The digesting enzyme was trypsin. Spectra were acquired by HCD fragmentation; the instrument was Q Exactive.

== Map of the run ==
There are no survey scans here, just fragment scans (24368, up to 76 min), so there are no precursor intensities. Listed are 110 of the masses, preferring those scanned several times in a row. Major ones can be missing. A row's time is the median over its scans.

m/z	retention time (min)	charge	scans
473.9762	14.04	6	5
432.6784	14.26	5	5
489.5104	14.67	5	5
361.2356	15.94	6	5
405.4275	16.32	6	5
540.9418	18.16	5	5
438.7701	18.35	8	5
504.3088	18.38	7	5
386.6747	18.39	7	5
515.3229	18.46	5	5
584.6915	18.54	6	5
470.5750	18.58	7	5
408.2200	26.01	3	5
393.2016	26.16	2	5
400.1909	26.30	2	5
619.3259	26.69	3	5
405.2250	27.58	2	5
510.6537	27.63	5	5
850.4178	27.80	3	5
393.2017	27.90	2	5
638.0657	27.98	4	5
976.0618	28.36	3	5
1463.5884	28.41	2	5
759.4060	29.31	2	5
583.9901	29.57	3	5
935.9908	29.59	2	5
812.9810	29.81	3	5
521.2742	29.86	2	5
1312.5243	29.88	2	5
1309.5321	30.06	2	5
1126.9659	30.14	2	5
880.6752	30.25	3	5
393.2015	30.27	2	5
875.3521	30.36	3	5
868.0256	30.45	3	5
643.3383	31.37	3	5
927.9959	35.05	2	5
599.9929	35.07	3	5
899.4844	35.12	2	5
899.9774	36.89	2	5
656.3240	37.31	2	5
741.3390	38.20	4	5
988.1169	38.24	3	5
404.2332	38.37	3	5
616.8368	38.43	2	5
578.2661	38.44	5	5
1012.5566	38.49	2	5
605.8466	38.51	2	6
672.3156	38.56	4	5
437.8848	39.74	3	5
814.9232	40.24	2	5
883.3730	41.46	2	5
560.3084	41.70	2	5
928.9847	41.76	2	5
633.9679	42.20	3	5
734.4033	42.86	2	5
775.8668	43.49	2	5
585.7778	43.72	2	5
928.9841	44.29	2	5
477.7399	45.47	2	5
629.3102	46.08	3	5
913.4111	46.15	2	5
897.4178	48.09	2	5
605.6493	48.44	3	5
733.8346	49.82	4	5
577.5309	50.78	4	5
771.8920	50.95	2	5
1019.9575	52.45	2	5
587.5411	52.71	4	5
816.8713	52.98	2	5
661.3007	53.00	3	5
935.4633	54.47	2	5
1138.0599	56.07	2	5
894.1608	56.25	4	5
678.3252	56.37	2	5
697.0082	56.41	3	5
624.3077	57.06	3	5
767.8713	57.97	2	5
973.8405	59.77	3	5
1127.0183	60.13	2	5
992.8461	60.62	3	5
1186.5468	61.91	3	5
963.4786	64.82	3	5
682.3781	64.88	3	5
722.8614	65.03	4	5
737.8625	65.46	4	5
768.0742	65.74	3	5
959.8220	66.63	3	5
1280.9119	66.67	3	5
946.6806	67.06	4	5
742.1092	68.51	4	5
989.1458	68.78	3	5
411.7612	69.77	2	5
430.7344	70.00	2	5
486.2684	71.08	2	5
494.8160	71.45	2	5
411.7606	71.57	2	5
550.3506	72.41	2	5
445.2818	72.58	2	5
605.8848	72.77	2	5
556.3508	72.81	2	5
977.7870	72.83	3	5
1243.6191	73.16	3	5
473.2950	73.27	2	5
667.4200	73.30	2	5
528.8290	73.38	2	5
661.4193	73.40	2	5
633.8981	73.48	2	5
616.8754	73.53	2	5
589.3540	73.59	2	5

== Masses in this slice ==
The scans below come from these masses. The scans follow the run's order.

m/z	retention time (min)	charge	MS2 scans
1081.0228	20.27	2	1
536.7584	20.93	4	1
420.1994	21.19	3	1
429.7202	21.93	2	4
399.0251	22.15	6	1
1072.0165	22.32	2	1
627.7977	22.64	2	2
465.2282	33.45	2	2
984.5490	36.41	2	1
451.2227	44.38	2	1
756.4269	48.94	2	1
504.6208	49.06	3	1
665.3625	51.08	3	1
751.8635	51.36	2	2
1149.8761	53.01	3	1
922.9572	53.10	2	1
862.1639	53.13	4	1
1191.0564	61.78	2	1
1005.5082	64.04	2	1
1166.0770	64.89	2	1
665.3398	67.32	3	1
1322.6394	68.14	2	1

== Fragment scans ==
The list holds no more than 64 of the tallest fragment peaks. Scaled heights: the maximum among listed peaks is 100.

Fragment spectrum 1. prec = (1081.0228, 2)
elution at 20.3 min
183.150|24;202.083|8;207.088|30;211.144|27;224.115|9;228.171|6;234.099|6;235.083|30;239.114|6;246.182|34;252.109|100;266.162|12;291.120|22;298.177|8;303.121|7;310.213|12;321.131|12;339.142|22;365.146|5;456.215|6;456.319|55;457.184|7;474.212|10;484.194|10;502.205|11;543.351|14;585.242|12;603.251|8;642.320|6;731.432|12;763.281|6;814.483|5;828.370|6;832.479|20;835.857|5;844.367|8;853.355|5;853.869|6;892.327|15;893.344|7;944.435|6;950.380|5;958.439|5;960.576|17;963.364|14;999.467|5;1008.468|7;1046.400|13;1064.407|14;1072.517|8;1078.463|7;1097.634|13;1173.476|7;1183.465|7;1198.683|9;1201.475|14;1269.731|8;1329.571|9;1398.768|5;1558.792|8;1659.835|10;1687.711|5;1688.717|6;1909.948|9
Matches: {"HNSYTC(cam)EATHKTSTSPIVK": 0.99}
Explained peaks: 252.109 b2; 456.319 y4; 246.182 y2; 235.083 b2-NH3; 211.144 int. PI; 183.150 int. PI-CO; 339.142 b3; 832.479 y8; 960.576 y9; 892.327 b7; 1064.407 b9; 1201.475 b10; 963.364 b8; 543.351 y5; 1097.634 y10; 1046.400 b9-H2O; 266.162 int. HK; 310.213 int. PIV; 731.432 y7; 321.131 b3-H2O; 585.242 b5-H2O; 502.205 b4; 1659.835 y15; 474.212 a4; 484.194 b4-H2O; 1198.683 y11; 1329.571 b11; 1909.948 y17; 224.115 a2; 298.177 int. SPI; 603.251 b5; 202.083 int. NS; 1558.792 y14; 844.367 b15-H2O(2+); 1072.517 precursor-NH3(2+); 1173.476 a10; 1183.465 b10-H2O; 228.171 y2-H2O; 1688.717 b15-H2O isotope; 763.281 b6; 234.099 b2-H2O; 239.114 int. TH; 365.146 int. NSY; 1398.768 y13; 1687.711 b15-H2O; 958.439 b17(2+)

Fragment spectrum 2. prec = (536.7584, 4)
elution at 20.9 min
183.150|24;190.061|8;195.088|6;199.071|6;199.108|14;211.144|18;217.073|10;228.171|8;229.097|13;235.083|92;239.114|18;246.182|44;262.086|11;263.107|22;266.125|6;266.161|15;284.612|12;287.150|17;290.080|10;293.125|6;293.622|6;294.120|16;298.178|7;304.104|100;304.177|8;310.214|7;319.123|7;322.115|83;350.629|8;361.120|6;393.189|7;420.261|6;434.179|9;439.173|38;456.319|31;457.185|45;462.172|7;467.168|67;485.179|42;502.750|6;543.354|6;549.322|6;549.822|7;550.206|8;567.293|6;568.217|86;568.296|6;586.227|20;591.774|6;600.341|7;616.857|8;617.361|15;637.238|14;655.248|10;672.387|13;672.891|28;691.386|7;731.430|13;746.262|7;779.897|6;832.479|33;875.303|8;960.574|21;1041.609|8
Against scan 1, the neutral mass is about 17.03 Da lighter. The peaks in common include that scan's y2, y4, y5, y7, y8 and y9. Shifted by that mass: that scan's b2 to 235.083, b3 to 322.115, b4 to 485.179, b5 to 586.227, b6 to 746.262.
Matches: {"HN(-nh3)SYTC(cam)EATHKTSTSPIVK": 0.75}
Explained peaks: 304.104 b3-H2O; 235.083 b2; 568.217 b5-H2O; 322.115 b3; 467.168 b4-H2O; 457.185 a4; 246.182 y2; 485.179 b4; 832.479 y8; 456.319 y4; 183.150 int. PI-CO; 960.574 y9; 586.227 b5; 211.144 int. PI; 239.114 int. TH; 294.120 a3; 266.161 int. HK; 731.430 y7; 284.612 b5-H2O(2+); 262.086 int. TC(cam); 290.080 int. C(cam)E; 217.073 b2-H2O; 875.303 b7; 228.171 y2-H2O; 746.262 b6; 310.214 int. PIV; 549.822 y10(2+) isotope; 298.178 int. SPI; 549.322 y10(2+); 543.354 y5; 779.897 y14(2+); 361.120 int. C(cam)EA

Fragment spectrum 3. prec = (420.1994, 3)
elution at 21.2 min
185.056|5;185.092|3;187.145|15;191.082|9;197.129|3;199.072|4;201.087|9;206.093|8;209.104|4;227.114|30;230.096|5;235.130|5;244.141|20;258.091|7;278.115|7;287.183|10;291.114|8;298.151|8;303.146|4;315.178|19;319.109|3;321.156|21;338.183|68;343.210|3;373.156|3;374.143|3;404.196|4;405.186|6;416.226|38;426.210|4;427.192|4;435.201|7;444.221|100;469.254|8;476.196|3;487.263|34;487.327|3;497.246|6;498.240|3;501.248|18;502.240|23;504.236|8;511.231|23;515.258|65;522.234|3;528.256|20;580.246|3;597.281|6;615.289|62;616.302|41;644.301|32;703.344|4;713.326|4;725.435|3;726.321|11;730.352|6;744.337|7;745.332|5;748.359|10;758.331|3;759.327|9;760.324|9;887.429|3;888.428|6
Matches: {"SRAEAESW(kyn)YR": 0.90}
Explained peaks: 444.221 b4; 338.183 y2; 515.258 b5; 615.289 y4; 616.302 a6; 416.226 a4; 487.263 a5; 644.301 b6; 227.114 b2-NH3; 511.231 y3-NH3; 321.156 y2-NH3; 528.256 y3; 244.141 b2; 315.178 b3; 726.321 y5-H2O; 287.183 a3; 201.087 int. AE; 298.151 b3-NH3; 278.115 int. SW(kyn); 744.337 y5; 597.281 y4-H2O; 497.246 b5-H2O; 426.210 b4-H2O; 713.326 b7-H2O; 427.192 b4-NH3

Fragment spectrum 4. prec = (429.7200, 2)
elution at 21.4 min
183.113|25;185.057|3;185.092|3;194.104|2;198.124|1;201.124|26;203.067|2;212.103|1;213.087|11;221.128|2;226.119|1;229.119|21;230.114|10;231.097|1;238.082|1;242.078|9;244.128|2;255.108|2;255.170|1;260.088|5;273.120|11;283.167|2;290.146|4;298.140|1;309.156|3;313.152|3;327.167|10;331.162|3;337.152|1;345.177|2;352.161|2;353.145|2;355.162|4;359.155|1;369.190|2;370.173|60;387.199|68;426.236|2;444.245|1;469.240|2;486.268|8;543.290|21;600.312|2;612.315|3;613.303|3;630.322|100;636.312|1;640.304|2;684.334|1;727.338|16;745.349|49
Matches: {"LDSGVPDR": 0.99}
Explained peaks: 630.322 y6; 387.199 y3; 370.173 y3-NH3; 745.349 y7; 201.124 a2; 543.290 y5; 229.119 b2; 727.338 y7-H2O; 213.087 int. PD; 273.120 y2-NH3; 242.078 int. DSG-H2O; 486.268 y4; 260.088 int. DSG; 290.146 y2; 355.162 b4-H2O; 185.057 int. DS-H2O; 612.315 y6-H2O; 185.092 int. PD-CO; 244.128 int. SGV; 203.067 int. DS; 369.190 y3-H2O; 469.240 y4-NH3; 359.155 int. DSGV; 226.119 int. SGV-H2O; 298.140 b3-H2O

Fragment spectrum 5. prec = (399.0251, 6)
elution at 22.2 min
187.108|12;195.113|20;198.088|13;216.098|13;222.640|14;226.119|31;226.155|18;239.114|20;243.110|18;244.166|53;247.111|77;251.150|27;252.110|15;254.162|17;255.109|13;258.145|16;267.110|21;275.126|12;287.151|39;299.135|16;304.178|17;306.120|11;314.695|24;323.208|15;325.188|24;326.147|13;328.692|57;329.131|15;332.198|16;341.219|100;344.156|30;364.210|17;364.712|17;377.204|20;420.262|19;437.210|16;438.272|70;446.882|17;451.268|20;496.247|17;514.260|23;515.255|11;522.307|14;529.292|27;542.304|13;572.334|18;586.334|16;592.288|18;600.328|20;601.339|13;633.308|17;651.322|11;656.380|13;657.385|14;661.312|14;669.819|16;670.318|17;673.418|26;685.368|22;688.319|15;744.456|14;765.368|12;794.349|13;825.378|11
Matches: {"AGNTFTC(cam)SVLHEGLHNHHTEK": 0.90}
Explained peaks: 344.156 b4; 514.260 y4; 377.204 y3; 592.288 y10-H2O(2+); 243.110 b3; 670.318 y11(2+) isotope; 446.882 y11(3+); 496.247 y4-H2O; 633.308 y5-H2O; 258.145 y2-H2O; 669.819 y11(2+); 661.312 y11-NH3(2+); 326.147 b4-H2O; 765.368 y6; 651.322 y5

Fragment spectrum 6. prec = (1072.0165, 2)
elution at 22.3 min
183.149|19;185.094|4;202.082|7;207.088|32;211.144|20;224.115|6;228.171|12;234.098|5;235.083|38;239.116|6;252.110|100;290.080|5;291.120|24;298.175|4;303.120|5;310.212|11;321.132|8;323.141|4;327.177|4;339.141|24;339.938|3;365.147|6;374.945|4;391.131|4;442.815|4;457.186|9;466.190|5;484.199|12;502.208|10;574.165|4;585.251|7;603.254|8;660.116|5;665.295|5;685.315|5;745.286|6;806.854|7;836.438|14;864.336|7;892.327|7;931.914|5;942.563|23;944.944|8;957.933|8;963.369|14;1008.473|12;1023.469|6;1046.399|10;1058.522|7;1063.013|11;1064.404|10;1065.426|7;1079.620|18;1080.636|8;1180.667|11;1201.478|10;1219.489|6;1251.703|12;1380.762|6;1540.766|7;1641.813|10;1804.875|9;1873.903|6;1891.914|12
Matches: {"HNSYTC(cam)EATHKTST(-h2o)SPIVK": 0.25, "HNSYTC(cam)EATHKT(-h2o)STSPIVK": 0.25, "HNSYTC(cam)EATHKTSTS(-h2o)PIVK": 0.15, "HNSYTC(cam)EATHKTS(-h2o)TSPIVK": 0.15}
Localization is not certain.
Explained peaks (first sequence): 252.110 b2; 235.083 b2-NH3; 339.141 b3; 942.563 y9; 211.144 int. PI; 183.149 int. PI-CO; 1079.620 y10; 963.369 b8; 228.171 y2-H2O; 1891.914 y17; 484.199 b4-H2O; 1251.703 y12; 1180.667 y11; 1063.013 precursor-H2O(2+); 310.212 int. PIV; 502.208 b4; 1064.404 b9; 1641.813 y15; 1046.399 b9-H2O; 1201.478 b10; 1804.875 y16; 321.132 b3-H2O; 603.254 b5; 1540.766 y14; 864.336 a7; 892.327 b7; 585.251 b5-H2O; 202.082 int. NS; 1380.762 y13; 1873.903 y17-H2O; 745.286 b6-H2O; 365.147 int. NSY; 224.115 a2; 239.116 int. TH; 665.295 b11(2+); 290.080 int. C(cam)E; 234.098 b2-H2O; 391.131 int. TC(cam)E; 298.175 int. SPI; 185.094 int. SP

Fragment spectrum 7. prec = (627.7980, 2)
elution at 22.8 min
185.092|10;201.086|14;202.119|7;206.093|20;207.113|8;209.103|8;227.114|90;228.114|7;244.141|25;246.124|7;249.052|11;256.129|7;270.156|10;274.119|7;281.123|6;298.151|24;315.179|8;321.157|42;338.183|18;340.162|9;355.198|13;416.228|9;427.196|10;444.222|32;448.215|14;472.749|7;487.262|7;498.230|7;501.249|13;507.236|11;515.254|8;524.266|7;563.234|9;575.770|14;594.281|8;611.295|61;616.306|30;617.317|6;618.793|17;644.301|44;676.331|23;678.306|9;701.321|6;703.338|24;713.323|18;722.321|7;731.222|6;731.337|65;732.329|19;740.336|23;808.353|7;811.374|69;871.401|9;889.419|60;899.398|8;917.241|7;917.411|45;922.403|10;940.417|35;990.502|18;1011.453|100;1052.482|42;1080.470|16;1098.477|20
Against scan 3, the neutral mass is about 3.99 Da lighter. The peaks in common include scan 3's b2, b3, b4, b5, b6 and y2. Shifted by that mass: that scan's y3 to 524.266, y4 to 611.295, y5 to 740.336.
Matches: {"SRAEAESWYR": 0.99}
Explained peaks: 1011.453 y8; 227.114 b2-NH3; 811.374 y6; 731.337 b7; 611.295 y4; 889.419 a8; 917.411 b8; 644.301 b6; 1052.482 a9; 321.157 y2-NH3; 940.417 y7; 444.222 b4; 616.306 a6; 244.141 b2; 298.151 b3-NH3; 703.338 a7; 740.336 y5; 338.183 y2; 713.323 b7-H2O; 618.793 precursor-H2O(2+); 1080.470 b9; 575.770 y9-NH3(2+); 201.086 int. AE; 507.236 y3-NH3; 922.403 y7-H2O; 427.196 b4-NH3; 416.228 a4; 315.179 b3; 899.398 b8-H2O; 515.254 b5; 524.266 y3; 722.321 y5-H2O; 274.119 int. SW; 487.262 a5; 498.230 b5-NH3; 246.124 int. SW-CO

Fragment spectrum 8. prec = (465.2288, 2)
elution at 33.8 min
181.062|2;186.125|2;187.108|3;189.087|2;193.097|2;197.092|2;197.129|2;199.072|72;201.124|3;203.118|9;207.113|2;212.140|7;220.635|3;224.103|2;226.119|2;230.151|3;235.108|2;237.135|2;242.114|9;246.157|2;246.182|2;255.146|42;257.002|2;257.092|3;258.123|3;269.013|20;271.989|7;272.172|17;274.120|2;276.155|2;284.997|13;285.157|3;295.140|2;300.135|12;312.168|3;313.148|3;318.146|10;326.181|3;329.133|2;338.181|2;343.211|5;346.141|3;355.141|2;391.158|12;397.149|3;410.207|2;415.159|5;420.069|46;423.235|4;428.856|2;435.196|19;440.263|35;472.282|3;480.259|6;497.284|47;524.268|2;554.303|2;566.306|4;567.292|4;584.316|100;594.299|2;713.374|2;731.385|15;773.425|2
Matches: {"(+26)-DGFSGPAPR": 0.85}
Explained peaks: 584.316 y6; 199.072 b2; 497.284 y5; 255.146 y2-NH3; 440.263 y4; 272.172 y2; 731.385 y7; 318.146 a3; 242.114 int. SGP; 480.259 y5-NH3; 415.159 b4-H2O; 343.211 y3; 567.292 y6-NH3; 423.235 y4-NH3; 566.306 y6-H2O; 346.141 b3; 313.148 int. SGPA; 220.635 y4(2+); 326.181 y3-NH3; 226.119 int. GPA; 235.108 int. FS; 224.103 int. SGP-H2O; 181.062 b2-H2O; 713.374 y7-H2O; 207.113 int. FS-CO

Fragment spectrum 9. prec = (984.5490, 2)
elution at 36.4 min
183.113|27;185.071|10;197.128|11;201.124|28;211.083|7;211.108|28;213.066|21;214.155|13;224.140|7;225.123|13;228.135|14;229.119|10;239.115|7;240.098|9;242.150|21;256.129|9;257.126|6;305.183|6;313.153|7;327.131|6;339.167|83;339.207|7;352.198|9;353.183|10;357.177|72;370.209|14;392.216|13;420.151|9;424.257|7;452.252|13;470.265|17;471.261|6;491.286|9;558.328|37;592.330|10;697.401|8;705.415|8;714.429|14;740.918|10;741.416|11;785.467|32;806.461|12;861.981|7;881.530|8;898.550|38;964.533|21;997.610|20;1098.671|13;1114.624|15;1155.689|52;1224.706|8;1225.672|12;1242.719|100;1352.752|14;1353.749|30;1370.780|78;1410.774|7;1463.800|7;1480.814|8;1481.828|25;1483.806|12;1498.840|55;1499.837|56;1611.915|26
Matches: {"EVQLQQSGTVLARPGASVK": 0.99}
Explained peaks: 1242.719 y13; 339.167 b3-H2O; 1370.780 y14; 357.177 b3; 1499.837 y15 isotope; 1498.840 y15; 1155.689 y12; 898.550 y9; 558.328 y6; 785.467 y8; 1353.749 y14-NH3; 201.124 a2; 211.108 b2-H2O; 1611.915 y16; 242.150 int. QL; 997.610 y10; 470.265 b4; 370.209 int. QLQ; 228.135 int. VQ; 714.429 y7; 1098.671 y11; 214.155 int. QL-CO; 452.252 b4-H2O; 806.461 y16(2+); 741.416 y15-NH3(2+); 740.918 y15-H2O(2+); 229.119 b2; 881.530 y9-NH3; 1480.814 y15-H2O; 1224.706 y13-H2O; 697.401 y7-NH3; 313.153 int. PGAS; 861.981 y17-NH3(2+); 1410.774 b13; 257.126 int. QQ

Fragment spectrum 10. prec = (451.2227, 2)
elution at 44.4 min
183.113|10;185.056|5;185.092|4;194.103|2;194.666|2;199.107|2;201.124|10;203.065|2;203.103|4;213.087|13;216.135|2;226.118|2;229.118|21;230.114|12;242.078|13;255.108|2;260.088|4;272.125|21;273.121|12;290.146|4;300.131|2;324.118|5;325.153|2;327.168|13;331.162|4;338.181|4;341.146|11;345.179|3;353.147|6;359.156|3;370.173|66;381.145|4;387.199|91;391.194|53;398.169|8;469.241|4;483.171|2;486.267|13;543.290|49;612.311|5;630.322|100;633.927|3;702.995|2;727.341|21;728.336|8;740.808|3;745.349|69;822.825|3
Relative to scan 4, this peptide measures about 43.01 Da heavier. Recurring here: scan 4's y2, y3, y4, y5, y6 and y7. Shifted by that mass: that scan's b2 to 272.125.
Matches: {"(carb)-LDSGVPDR": 0.90}
Explained peaks: 630.322 y6; 387.199 y3; 745.349 y7; 370.173 y3-NH3; 543.290 y5; 727.341 y7-H2O; 272.125 b2; 486.267 y4; 213.087 int. PD; 242.078 int. DSG-H2O; 273.121 y2-NH3; 341.146 b3-H2O; 398.169 b4-H2O; 185.056 int. DS-H2O; 185.092 int. PD-CO; 469.241 y4-NH3; 290.146 y2; 260.088 int. DSG; 331.162 a3; 359.156 b3; 203.065 int. DS

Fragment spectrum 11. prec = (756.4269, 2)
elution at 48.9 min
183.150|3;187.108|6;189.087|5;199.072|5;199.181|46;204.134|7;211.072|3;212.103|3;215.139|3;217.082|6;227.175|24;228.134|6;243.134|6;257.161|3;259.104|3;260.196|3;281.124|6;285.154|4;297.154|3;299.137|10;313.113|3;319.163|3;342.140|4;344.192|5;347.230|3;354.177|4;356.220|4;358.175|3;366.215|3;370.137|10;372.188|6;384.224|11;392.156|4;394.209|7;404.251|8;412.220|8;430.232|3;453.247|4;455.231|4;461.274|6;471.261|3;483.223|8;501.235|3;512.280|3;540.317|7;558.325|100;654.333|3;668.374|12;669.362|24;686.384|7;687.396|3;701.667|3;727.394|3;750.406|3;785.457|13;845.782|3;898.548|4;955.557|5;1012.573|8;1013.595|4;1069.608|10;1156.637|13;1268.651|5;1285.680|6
Matches: {"LLESGGGLVQPGGSLK": 0.99}
Explained peaks: 558.325 y6; 199.181 a2; 669.362 y7-NH3; 227.175 b2; 1156.637 y13; 785.457 y8; 668.374 y7-H2O; 384.224 y8-H2O(2+); 299.137 int. PGGS; 1069.608 y12; 1012.573 y11; 404.251 y4; 412.220 int. PGGSL; 540.317 y6-H2O; 686.384 y7; 461.274 y5; 243.134 int. LE; 1285.680 y14; 217.082 int. ES; 228.134 int. VQ; 189.087 int. ES-CO; 955.557 y10; 1268.651 y14-NH3; 199.072 int. ES-H2O; 898.548 y9; 356.220 b3; 215.139 int. LE-CO; 259.104 int. SGGG; 260.196 y2; 212.103 int. PGG; 727.394 b8; 347.230 y3

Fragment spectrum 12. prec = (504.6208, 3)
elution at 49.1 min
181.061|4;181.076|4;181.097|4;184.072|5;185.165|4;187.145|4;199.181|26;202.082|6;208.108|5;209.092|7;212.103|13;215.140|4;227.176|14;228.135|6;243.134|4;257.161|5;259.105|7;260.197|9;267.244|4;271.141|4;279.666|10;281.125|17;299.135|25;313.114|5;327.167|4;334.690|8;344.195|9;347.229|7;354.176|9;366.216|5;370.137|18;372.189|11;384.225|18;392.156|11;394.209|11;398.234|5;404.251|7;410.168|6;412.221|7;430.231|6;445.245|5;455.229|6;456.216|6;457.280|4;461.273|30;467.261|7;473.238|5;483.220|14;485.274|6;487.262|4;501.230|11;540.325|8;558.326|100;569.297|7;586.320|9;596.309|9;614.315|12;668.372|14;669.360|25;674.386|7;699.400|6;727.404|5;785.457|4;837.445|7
Same neutral mass as scan 11, at another charge and at about the same time. Shared peaks include that scan's b2, b8, y2, y3, y4, y5, y6 and y8.
Matches: {"LLESGGGLVQPGGSLK": 0.99}
Explained peaks: 558.326 y6; 461.273 y5; 199.181 a2; 299.135 int. PGGS; 669.360 y7-NH3; 384.225 y8-H2O(2+); 227.176 b2; 668.372 y7-H2O; 212.103 int. PGG; 614.315 b7; 279.666 y6(2+); 596.309 b7-H2O; 586.320 a7; 260.197 y2; 334.690 y7-H2O(2+); 347.229 y3; 412.221 int. PGGSL; 404.251 y4; 259.105 int. SGGG; 228.135 int. VQ; 202.082 int. SGG; 699.400 a8; 727.404 b8; 184.072 int. SGG-H2O; 243.134 int. LE; 785.457 y8; 215.140 int. LE-CO

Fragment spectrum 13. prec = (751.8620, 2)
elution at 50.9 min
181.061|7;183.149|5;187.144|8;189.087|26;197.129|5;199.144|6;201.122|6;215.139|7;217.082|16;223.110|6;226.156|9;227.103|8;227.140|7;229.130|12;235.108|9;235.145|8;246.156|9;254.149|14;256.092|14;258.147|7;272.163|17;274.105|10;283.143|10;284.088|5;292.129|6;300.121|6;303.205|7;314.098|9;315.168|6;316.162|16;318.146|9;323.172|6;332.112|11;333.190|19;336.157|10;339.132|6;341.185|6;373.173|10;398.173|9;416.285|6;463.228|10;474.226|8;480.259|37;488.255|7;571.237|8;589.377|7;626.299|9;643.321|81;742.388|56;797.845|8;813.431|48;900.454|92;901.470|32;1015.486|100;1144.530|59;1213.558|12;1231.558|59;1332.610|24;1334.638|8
Matches: {"LSAQ(deam)SN(deam)SNNIEPAR": 0.55, "LSASQ(deam)N(deam)SNNIEPAR": 0.05}
The peaks leave doubt about the order of one residue pair.
Explained peaks (first sequence): 1015.486 y9; 900.454 y8; 1231.558 y11; 813.431 y7; 272.163 b3; 254.149 b3-H2O; 1213.558 y11-H2O; 229.130 y2-NH3; 332.112 int. Q(deam)SN(deam); 246.156 y2; 314.098 int. Q(deam)SN(deam)-H2O; 201.122 b2

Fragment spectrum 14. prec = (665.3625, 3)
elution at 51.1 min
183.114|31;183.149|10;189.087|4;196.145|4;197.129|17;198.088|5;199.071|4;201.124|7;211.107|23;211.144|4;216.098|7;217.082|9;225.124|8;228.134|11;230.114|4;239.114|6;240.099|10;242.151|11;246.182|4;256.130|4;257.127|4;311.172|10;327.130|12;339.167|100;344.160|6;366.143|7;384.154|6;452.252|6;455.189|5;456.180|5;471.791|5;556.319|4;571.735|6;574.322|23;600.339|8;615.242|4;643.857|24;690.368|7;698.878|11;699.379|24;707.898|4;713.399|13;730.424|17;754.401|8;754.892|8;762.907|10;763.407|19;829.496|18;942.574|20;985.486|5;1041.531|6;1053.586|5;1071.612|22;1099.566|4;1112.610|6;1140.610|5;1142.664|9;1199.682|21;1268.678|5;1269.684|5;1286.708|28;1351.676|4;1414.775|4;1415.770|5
Matches: {"(pyro)-QVQLQQSGAELVRPGSSVK": 0.99}
Explained peaks: 339.167 b3; 183.114 a2; 1286.708 y13; 699.379 y14-NH3(2+); 643.857 y13(2+); 574.322 y6; 211.107 b2; 1071.612 y10; 1199.682 y12; 942.574 y9; 763.407 y15-NH3(2+); 829.496 y8; 730.424 y7; 713.399 y7-NH3; 698.878 y14-H2O(2+); 242.151 int. QL; 228.134 int. VQ; 311.172 a3; 762.907 y15-H2O(2+); 1142.664 y11; 600.339 y12(2+); 216.098 int. QS; 690.368 b6-H2O; 452.252 b4; 344.160 int. QQS; 1269.684 y13-NH3; 471.791 y9(2+); 1415.770 y14 isotope; 198.088 int. QS-H2O; 556.319 y6-H2O; 257.127 int. QQ; 246.182 y2; 707.898 y14(2+); 1414.775 y14

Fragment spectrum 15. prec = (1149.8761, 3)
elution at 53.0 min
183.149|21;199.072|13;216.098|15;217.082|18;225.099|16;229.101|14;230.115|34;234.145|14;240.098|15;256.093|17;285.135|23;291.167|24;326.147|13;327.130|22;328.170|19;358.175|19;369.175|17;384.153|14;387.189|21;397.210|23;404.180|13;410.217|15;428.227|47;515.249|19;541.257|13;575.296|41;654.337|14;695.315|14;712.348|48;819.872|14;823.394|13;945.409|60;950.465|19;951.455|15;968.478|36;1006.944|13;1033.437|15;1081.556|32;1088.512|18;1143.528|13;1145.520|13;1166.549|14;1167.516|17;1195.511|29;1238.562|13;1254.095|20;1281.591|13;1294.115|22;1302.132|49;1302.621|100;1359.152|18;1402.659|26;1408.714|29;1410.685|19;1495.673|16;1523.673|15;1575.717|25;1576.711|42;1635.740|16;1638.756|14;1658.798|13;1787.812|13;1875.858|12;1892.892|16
Matches: {"LGDTQQSIPGN(deam)EERFDSYPMVLGAQHFHSGK isolated at M+1": 0.90}
Explained peaks: 1302.621 y23(2+); 712.348 y6; 428.227 y4; 575.296 y5; 968.478 y9; 230.115 int. TQ; 1081.556 y10; 1408.714 y13; 1402.659 y25(2+); 291.167 y3; 285.135 int. HF; 387.189 b4; 1254.095 y22(2+); 358.175 int. TQQ; 515.249 b5; 328.170 int. PMV; 950.465 y9-H2O; 217.082 int. DT; 1359.152 y24(2+); 369.175 b4-H2O; 225.099 int. HS; 951.455 y9-NH3; 410.217 y4-H2O; 216.098 int. QS; 229.101 int. PM; 695.315 y6-NH3; 1638.756 y29(2+); 1143.528 precursor-H2O(3+); 1658.798 y15; 823.394 y7-NH3; 199.072 int. DT-H2O; 1875.858 b17

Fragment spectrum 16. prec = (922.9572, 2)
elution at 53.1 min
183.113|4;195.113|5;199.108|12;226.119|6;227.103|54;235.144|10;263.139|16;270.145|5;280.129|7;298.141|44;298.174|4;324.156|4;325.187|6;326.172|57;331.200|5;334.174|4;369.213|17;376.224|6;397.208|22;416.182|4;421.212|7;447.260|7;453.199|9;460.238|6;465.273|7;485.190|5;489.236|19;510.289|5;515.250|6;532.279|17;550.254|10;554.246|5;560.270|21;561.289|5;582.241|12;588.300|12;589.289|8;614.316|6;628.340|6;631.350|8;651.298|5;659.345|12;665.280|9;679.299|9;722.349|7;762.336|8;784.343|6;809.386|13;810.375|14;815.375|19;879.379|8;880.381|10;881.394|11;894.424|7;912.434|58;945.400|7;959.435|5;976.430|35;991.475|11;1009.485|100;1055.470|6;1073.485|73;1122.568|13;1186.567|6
Matches: {"APQ(deam)VYVLPPPEEEM(ox)TK": 0.85}
Explained peaks: 1009.485 y9-CH4SO; 1073.485 y9; 912.434 y8-CH4SO; 326.172 int. PQ(deam)V; 298.141 b3; 976.430 y8; 397.208 b4; 560.270 b5; 489.236 int. PQ(deam)VY; 815.375 y7-CH4SO; 532.279 a5; 369.213 a4; 1122.568 y10-CH4SO; 588.300 int. PQ(deam)VYV; 582.241 int. PPEEE; 659.345 b6; 550.254 int. PPPEE; 453.199 int. PPEE; 679.299 int. PPPEEE; 631.350 a6; 879.379 y7; 421.212 int. PPPE; 280.129 b3-H2O; 1055.470 y9-H2O; 1186.567 y10; 460.238 y4-CH4SO; 376.224 int. YVL; 485.190 int. PEEE; 331.200 y3-CH4SO; 270.145 a3; 324.156 int. PPE

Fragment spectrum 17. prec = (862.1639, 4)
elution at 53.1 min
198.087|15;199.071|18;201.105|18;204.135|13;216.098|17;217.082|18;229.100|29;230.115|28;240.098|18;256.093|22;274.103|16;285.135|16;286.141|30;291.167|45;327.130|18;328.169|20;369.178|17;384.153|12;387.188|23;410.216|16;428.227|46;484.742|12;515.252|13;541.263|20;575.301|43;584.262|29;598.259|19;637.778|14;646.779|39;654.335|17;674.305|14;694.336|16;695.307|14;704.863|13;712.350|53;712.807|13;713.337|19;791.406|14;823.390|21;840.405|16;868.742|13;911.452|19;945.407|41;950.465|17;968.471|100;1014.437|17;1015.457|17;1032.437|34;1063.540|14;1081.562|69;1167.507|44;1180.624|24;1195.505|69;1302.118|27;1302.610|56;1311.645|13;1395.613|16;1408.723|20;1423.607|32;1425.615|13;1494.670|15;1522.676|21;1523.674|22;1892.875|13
Matches: {"LGDTQQSIPGNEERFDSYPMVLGAQHFHSGK": 0.99}
Explained peaks: 968.471 y9; 1081.562 y10; 1302.610 y23(2+) isotope; 712.350 y6; 428.227 y4; 291.167 y3; 575.301 y5; 286.141 b3; 229.100 int. PM; 230.115 int. TQ; 1302.118 y23(2+); 1180.624 y11; 387.188 b4; 256.093 int. GDT-H2O; 823.390 y7-NH3; 1408.723 y13; 328.169 int. PMV; 911.452 y8; 199.071 int. DT-H2O; 217.082 int. DT; 201.105 int. PM-CO; 369.178 b4-H2O; 950.465 y9-H2O; 216.098 int. QS; 274.103 int. GDT; 840.405 y7; 694.336 y6-H2O; 410.216 y4-H2O; 285.135 int. HF; 198.087 int. QS-H2O; 1063.540 y10-H2O; 204.135 y2; 515.252 b5; 704.863 y13(2+); 484.742 y9(2+)

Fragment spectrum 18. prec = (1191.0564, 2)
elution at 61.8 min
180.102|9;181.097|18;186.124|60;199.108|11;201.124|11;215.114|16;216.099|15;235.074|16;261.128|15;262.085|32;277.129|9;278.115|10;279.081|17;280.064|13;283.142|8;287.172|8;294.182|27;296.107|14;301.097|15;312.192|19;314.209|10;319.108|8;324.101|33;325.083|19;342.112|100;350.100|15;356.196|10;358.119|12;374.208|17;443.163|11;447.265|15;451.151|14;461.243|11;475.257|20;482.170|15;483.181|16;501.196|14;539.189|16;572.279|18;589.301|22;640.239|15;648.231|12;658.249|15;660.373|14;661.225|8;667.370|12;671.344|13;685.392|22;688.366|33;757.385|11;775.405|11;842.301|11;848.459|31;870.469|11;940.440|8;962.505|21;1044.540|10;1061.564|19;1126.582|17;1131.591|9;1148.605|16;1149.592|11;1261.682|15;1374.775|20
Matches: {"STGKPTLYNVSLIM(ox)SDTGGTC(cam)Y": 0.99}
Explained peaks: 342.112 y2; 688.366 int. PTLYNV; 324.101 y2-H2O; 848.459 b8; 294.182 int. PTL-H2O; 589.301 int. PTLYN; 685.392 b7; 962.505 b9; 475.257 int. PTLY; 1374.775 b13; 312.192 int. PTL; 1061.564 b10; 374.208 b4; 539.189 y5-H2O; 1148.605 b11; 482.170 y4-H2O; 640.239 y6-H2O; 216.099 int. TGG; 301.097 int. GTC(cam)-H2O; 1261.682 b12; 658.249 y6; 451.151 int. M(ox)SDT; 667.370 b7-H2O; 443.163 y3; 461.243 int. SLIM(ox); 842.301 y8-H2O; 1044.540 b10-NH3; 314.209 int. SLI; 356.196 b4-H2O; 1131.591 b11-NH3; 287.172 int. TGK; 319.108 int. GTC(cam)

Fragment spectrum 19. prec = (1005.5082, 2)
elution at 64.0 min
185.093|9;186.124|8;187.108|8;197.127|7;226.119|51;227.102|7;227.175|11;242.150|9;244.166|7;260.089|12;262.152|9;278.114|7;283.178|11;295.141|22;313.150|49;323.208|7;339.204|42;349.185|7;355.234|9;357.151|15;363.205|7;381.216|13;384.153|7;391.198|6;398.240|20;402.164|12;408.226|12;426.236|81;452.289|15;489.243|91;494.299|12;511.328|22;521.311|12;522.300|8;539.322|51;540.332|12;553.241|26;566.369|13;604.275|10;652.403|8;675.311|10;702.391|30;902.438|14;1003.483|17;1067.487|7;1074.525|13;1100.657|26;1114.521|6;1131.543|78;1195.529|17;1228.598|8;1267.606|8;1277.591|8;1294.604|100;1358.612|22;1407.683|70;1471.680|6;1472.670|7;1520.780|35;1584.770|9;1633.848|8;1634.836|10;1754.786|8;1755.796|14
Matches: {"SPQLLIYGATNLADGM(ox)SSR": 0.99}
Explained peaks: 1294.604 y13-CH4SO; 489.243 y5-CH4SO; 426.236 b4; 1131.543 y12-CH4SO; 1407.683 y14-CH4SO; 539.322 b5; 313.150 b3; 339.204 int. PQL; 1520.780 y15-CH4SO; 553.241 y5; 511.328 a5; 1358.612 y13; 295.141 b3-H2O; 398.240 a4; 1003.483 y10-CH4SO; 1195.529 y12; 452.289 int. PQLL; 902.438 y9-CH4SO; 1074.525 y11-CH4SO; 521.311 b5-H2O; 408.226 b4-H2O; 675.311 y7-CH4SO; 185.093 b2; 1584.770 y15; 262.152 y2; 355.234 int. QLL; 1633.848 y16-CH4SO; 652.403 b6; 522.300 b5-NH3; 1067.487 y10; 349.185 y3; 1471.680 y14
Probable co-eluting peptide: SGDAAIVDMVPGKPM(ox)C(cam)VESFSDYPPLGR (3+), giving 260.089 b3; 402.164 b5; 702.391 y6; 1267.606 y11

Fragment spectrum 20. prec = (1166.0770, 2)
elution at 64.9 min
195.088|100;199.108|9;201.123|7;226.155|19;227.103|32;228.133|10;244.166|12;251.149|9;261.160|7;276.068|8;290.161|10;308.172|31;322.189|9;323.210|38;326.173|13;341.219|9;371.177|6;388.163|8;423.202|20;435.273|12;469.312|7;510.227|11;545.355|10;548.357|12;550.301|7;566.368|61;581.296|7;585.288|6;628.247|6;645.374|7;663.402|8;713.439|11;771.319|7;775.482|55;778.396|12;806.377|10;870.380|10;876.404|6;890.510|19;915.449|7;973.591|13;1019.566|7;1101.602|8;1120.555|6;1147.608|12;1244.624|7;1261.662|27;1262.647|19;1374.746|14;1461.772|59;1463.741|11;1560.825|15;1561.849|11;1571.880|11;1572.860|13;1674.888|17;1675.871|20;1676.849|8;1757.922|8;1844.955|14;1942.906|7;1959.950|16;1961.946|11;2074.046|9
Matches: {"GHLDSM(ox)NVSLNQEDLNLLFR": 0.99}
Explained peaks: 195.088 b2; 1461.772 y12; 775.482 y6; 308.172 b3; 1261.662 y10; 423.202 b4; 890.510 y7; 1674.888 y14; 1560.825 y13; 1374.746 y11; 1844.955 y16-CH4SO; 1147.608 y9; 548.357 y4; 435.273 y3; 510.227 b5; 290.161 b3-H2O; 870.380 b8; 806.377 b8-CH4SO; 228.133 int. LN; 322.189 y2; 341.219 int. LNL; 251.149 int. HL; 1757.922 y15-CH4SO; 1244.624 y10-NH3; 201.123 int. SL; 645.374 y5-NH3; 1019.566 y8; 771.319 b7; 261.160 int. LF

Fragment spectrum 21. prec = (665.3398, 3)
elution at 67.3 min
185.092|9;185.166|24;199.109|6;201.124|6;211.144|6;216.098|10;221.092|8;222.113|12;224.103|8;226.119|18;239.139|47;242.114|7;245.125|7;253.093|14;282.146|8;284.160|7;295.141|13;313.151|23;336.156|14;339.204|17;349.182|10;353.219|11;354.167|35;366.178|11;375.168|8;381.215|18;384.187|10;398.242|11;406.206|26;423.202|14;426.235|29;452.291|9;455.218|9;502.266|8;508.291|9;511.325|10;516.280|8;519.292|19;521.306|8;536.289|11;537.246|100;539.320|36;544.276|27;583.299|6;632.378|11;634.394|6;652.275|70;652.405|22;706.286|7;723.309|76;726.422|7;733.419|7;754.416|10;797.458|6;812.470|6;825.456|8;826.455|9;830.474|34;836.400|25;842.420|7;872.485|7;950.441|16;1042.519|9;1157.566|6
Against scan 19, this peptide measures about 16.00 Da lighter. Shared peaks include that scan's b2, b3, b4, b5, b6 and y3. Shifted by that mass: that scan's y5 to 537.246.
Matches: {"SPQLLIYGATNLADGMSSR": 0.99}
Explained peaks: 537.246 y5; 723.309 y7; 652.275 y6; 539.320 b5; 426.235 b4; 836.400 y8; 313.151 b3; 652.405 b6; 226.119 int. PQ; 339.204 int. PQL; 950.441 y9; 295.141 b3-H2O; 398.242 a4; 216.098 int. TN; 511.325 a5; 349.182 y3; 185.092 b2; 452.291 int. PQLL; 221.092 int. YG; 521.306 b5-H2O; 706.286 y7-NH3; 872.485 b8; 245.125 y2-NH3; 797.458 b7-H2O; 634.394 b6-H2O

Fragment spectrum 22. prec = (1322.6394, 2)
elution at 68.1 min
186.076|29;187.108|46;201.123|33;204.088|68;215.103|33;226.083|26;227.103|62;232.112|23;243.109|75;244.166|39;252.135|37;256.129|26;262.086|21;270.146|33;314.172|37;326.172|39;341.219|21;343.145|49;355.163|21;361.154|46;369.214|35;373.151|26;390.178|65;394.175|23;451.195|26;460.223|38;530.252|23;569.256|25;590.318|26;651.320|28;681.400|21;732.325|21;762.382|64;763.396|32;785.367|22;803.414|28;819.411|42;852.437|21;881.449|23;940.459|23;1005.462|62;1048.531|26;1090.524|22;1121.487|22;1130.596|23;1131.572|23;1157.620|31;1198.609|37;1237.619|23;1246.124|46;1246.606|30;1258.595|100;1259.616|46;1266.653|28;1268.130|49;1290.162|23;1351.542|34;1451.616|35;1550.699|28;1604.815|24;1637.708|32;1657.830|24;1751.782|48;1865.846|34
Matches: {"NQFFLKLNSVTTEDTATYYC(cam)AR isolated at M+2": 0.90}
Explained peaks: 243.109 b2; 390.178 b3; 1005.462 y8; 1751.782 y15; 819.411 b14(2+); 1451.616 y12; 1637.708 y14; 1550.699 y13; 373.151 b3-NH3; 226.083 b2-NH3; 569.256 y4; 732.325 y5

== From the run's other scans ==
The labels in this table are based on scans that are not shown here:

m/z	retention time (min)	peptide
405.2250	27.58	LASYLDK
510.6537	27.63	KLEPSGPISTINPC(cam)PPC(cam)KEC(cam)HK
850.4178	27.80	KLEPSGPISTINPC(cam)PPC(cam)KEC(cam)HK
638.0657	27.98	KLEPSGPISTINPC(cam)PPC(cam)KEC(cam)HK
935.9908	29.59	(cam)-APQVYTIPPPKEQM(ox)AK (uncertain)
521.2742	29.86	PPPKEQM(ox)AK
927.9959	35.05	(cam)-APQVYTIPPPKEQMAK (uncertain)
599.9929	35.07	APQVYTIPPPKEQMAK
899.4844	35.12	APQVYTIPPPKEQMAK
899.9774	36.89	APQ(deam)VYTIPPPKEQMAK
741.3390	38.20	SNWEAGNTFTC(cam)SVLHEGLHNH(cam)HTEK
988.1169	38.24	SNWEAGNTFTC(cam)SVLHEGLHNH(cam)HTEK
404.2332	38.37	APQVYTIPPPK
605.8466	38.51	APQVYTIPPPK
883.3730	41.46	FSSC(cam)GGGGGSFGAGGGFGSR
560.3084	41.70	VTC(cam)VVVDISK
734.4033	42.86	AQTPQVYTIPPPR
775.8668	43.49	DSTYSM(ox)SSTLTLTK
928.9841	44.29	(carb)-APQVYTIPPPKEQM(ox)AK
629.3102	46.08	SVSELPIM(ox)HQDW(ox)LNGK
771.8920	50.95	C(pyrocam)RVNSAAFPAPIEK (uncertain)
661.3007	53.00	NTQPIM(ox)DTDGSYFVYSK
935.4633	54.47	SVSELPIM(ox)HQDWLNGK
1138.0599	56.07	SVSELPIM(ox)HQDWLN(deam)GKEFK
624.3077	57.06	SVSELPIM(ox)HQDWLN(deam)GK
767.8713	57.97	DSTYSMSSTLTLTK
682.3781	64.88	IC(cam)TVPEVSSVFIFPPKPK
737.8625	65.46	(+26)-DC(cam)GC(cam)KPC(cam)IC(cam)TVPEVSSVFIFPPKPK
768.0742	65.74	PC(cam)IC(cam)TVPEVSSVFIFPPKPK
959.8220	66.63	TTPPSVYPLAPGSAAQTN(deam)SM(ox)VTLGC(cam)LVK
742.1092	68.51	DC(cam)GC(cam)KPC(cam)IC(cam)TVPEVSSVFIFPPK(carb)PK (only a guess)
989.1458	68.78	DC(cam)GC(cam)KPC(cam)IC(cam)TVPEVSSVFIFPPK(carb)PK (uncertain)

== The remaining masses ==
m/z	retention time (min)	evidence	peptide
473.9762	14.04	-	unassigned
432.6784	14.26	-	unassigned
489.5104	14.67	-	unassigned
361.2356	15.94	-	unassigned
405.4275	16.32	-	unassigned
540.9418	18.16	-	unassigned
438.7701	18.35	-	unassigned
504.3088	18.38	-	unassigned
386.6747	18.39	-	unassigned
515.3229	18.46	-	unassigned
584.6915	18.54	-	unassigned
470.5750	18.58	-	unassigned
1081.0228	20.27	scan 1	HNSYTC(cam)EATHKTSTSPIVK
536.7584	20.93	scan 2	HN(-nh3)SYTC(cam)EATHKTSTSPIVK (uncertain)
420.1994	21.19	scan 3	SRAEAESW(kyn)YR
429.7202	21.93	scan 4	LDSGVPDR
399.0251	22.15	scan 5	AGNTFTC(cam)SVLHEGLHNHHTEK
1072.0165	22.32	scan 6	HNSYTC(cam)EATHKTST(-h2o)SPIVK (only a guess)
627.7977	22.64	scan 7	SRAEAESWYR
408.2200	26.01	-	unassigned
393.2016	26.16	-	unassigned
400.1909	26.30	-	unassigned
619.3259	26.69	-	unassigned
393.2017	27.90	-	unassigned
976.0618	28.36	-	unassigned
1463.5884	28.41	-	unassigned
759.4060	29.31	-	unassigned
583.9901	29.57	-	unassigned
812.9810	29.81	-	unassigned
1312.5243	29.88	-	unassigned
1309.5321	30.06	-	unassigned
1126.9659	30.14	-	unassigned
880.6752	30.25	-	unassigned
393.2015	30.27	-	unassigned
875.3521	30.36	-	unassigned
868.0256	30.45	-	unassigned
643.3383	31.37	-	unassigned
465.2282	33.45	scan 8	(+26)-DGFSGPAPR
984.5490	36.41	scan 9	EVQLQQSGTVLARPGASVK
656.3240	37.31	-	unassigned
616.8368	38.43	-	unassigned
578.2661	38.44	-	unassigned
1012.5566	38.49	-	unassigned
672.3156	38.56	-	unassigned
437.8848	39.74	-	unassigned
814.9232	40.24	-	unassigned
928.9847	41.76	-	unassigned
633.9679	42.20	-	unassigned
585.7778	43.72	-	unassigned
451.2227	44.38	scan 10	(carb)-LDSGVPDR
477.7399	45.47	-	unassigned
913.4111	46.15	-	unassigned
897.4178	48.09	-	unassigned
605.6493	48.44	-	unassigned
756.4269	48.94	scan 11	LLESGGGLVQPGGSLK
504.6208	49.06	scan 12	LLESGGGLVQPGGSLK
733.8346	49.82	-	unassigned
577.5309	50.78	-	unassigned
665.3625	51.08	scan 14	(pyro)-QVQLQQSGAELVRPGSSVK
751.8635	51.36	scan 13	LSAQ(deam)SN(deam)SNNIEPAR (uncertain)
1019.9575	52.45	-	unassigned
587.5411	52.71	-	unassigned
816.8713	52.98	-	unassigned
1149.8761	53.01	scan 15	LGDTQQSIPGN(deam)EERFDSYPMVLGAQHFHSGK isolated at M+1
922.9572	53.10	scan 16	APQ(deam)VYVLPPPEEEM(ox)TK
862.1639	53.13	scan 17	LGDTQQSIPGNEERFDSYPMVLGAQHFHSGK
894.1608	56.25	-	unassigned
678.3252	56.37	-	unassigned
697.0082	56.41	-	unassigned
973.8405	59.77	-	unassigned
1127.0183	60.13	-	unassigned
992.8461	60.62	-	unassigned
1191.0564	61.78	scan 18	STGKPTLYNVSLIM(ox)SDTGGTC(cam)Y
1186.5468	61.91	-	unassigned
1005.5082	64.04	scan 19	SPQLLIYGATNLADGM(ox)SSR
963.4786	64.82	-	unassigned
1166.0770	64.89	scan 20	GHLDSM(ox)NVSLNQEDLNLLFR
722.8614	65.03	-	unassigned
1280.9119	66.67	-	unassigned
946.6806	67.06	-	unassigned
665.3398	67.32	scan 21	SPQLLIYGATNLADGMSSR
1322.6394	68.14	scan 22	NQFFLKLNSVTTEDTATYYC(cam)AR isolated at M+2
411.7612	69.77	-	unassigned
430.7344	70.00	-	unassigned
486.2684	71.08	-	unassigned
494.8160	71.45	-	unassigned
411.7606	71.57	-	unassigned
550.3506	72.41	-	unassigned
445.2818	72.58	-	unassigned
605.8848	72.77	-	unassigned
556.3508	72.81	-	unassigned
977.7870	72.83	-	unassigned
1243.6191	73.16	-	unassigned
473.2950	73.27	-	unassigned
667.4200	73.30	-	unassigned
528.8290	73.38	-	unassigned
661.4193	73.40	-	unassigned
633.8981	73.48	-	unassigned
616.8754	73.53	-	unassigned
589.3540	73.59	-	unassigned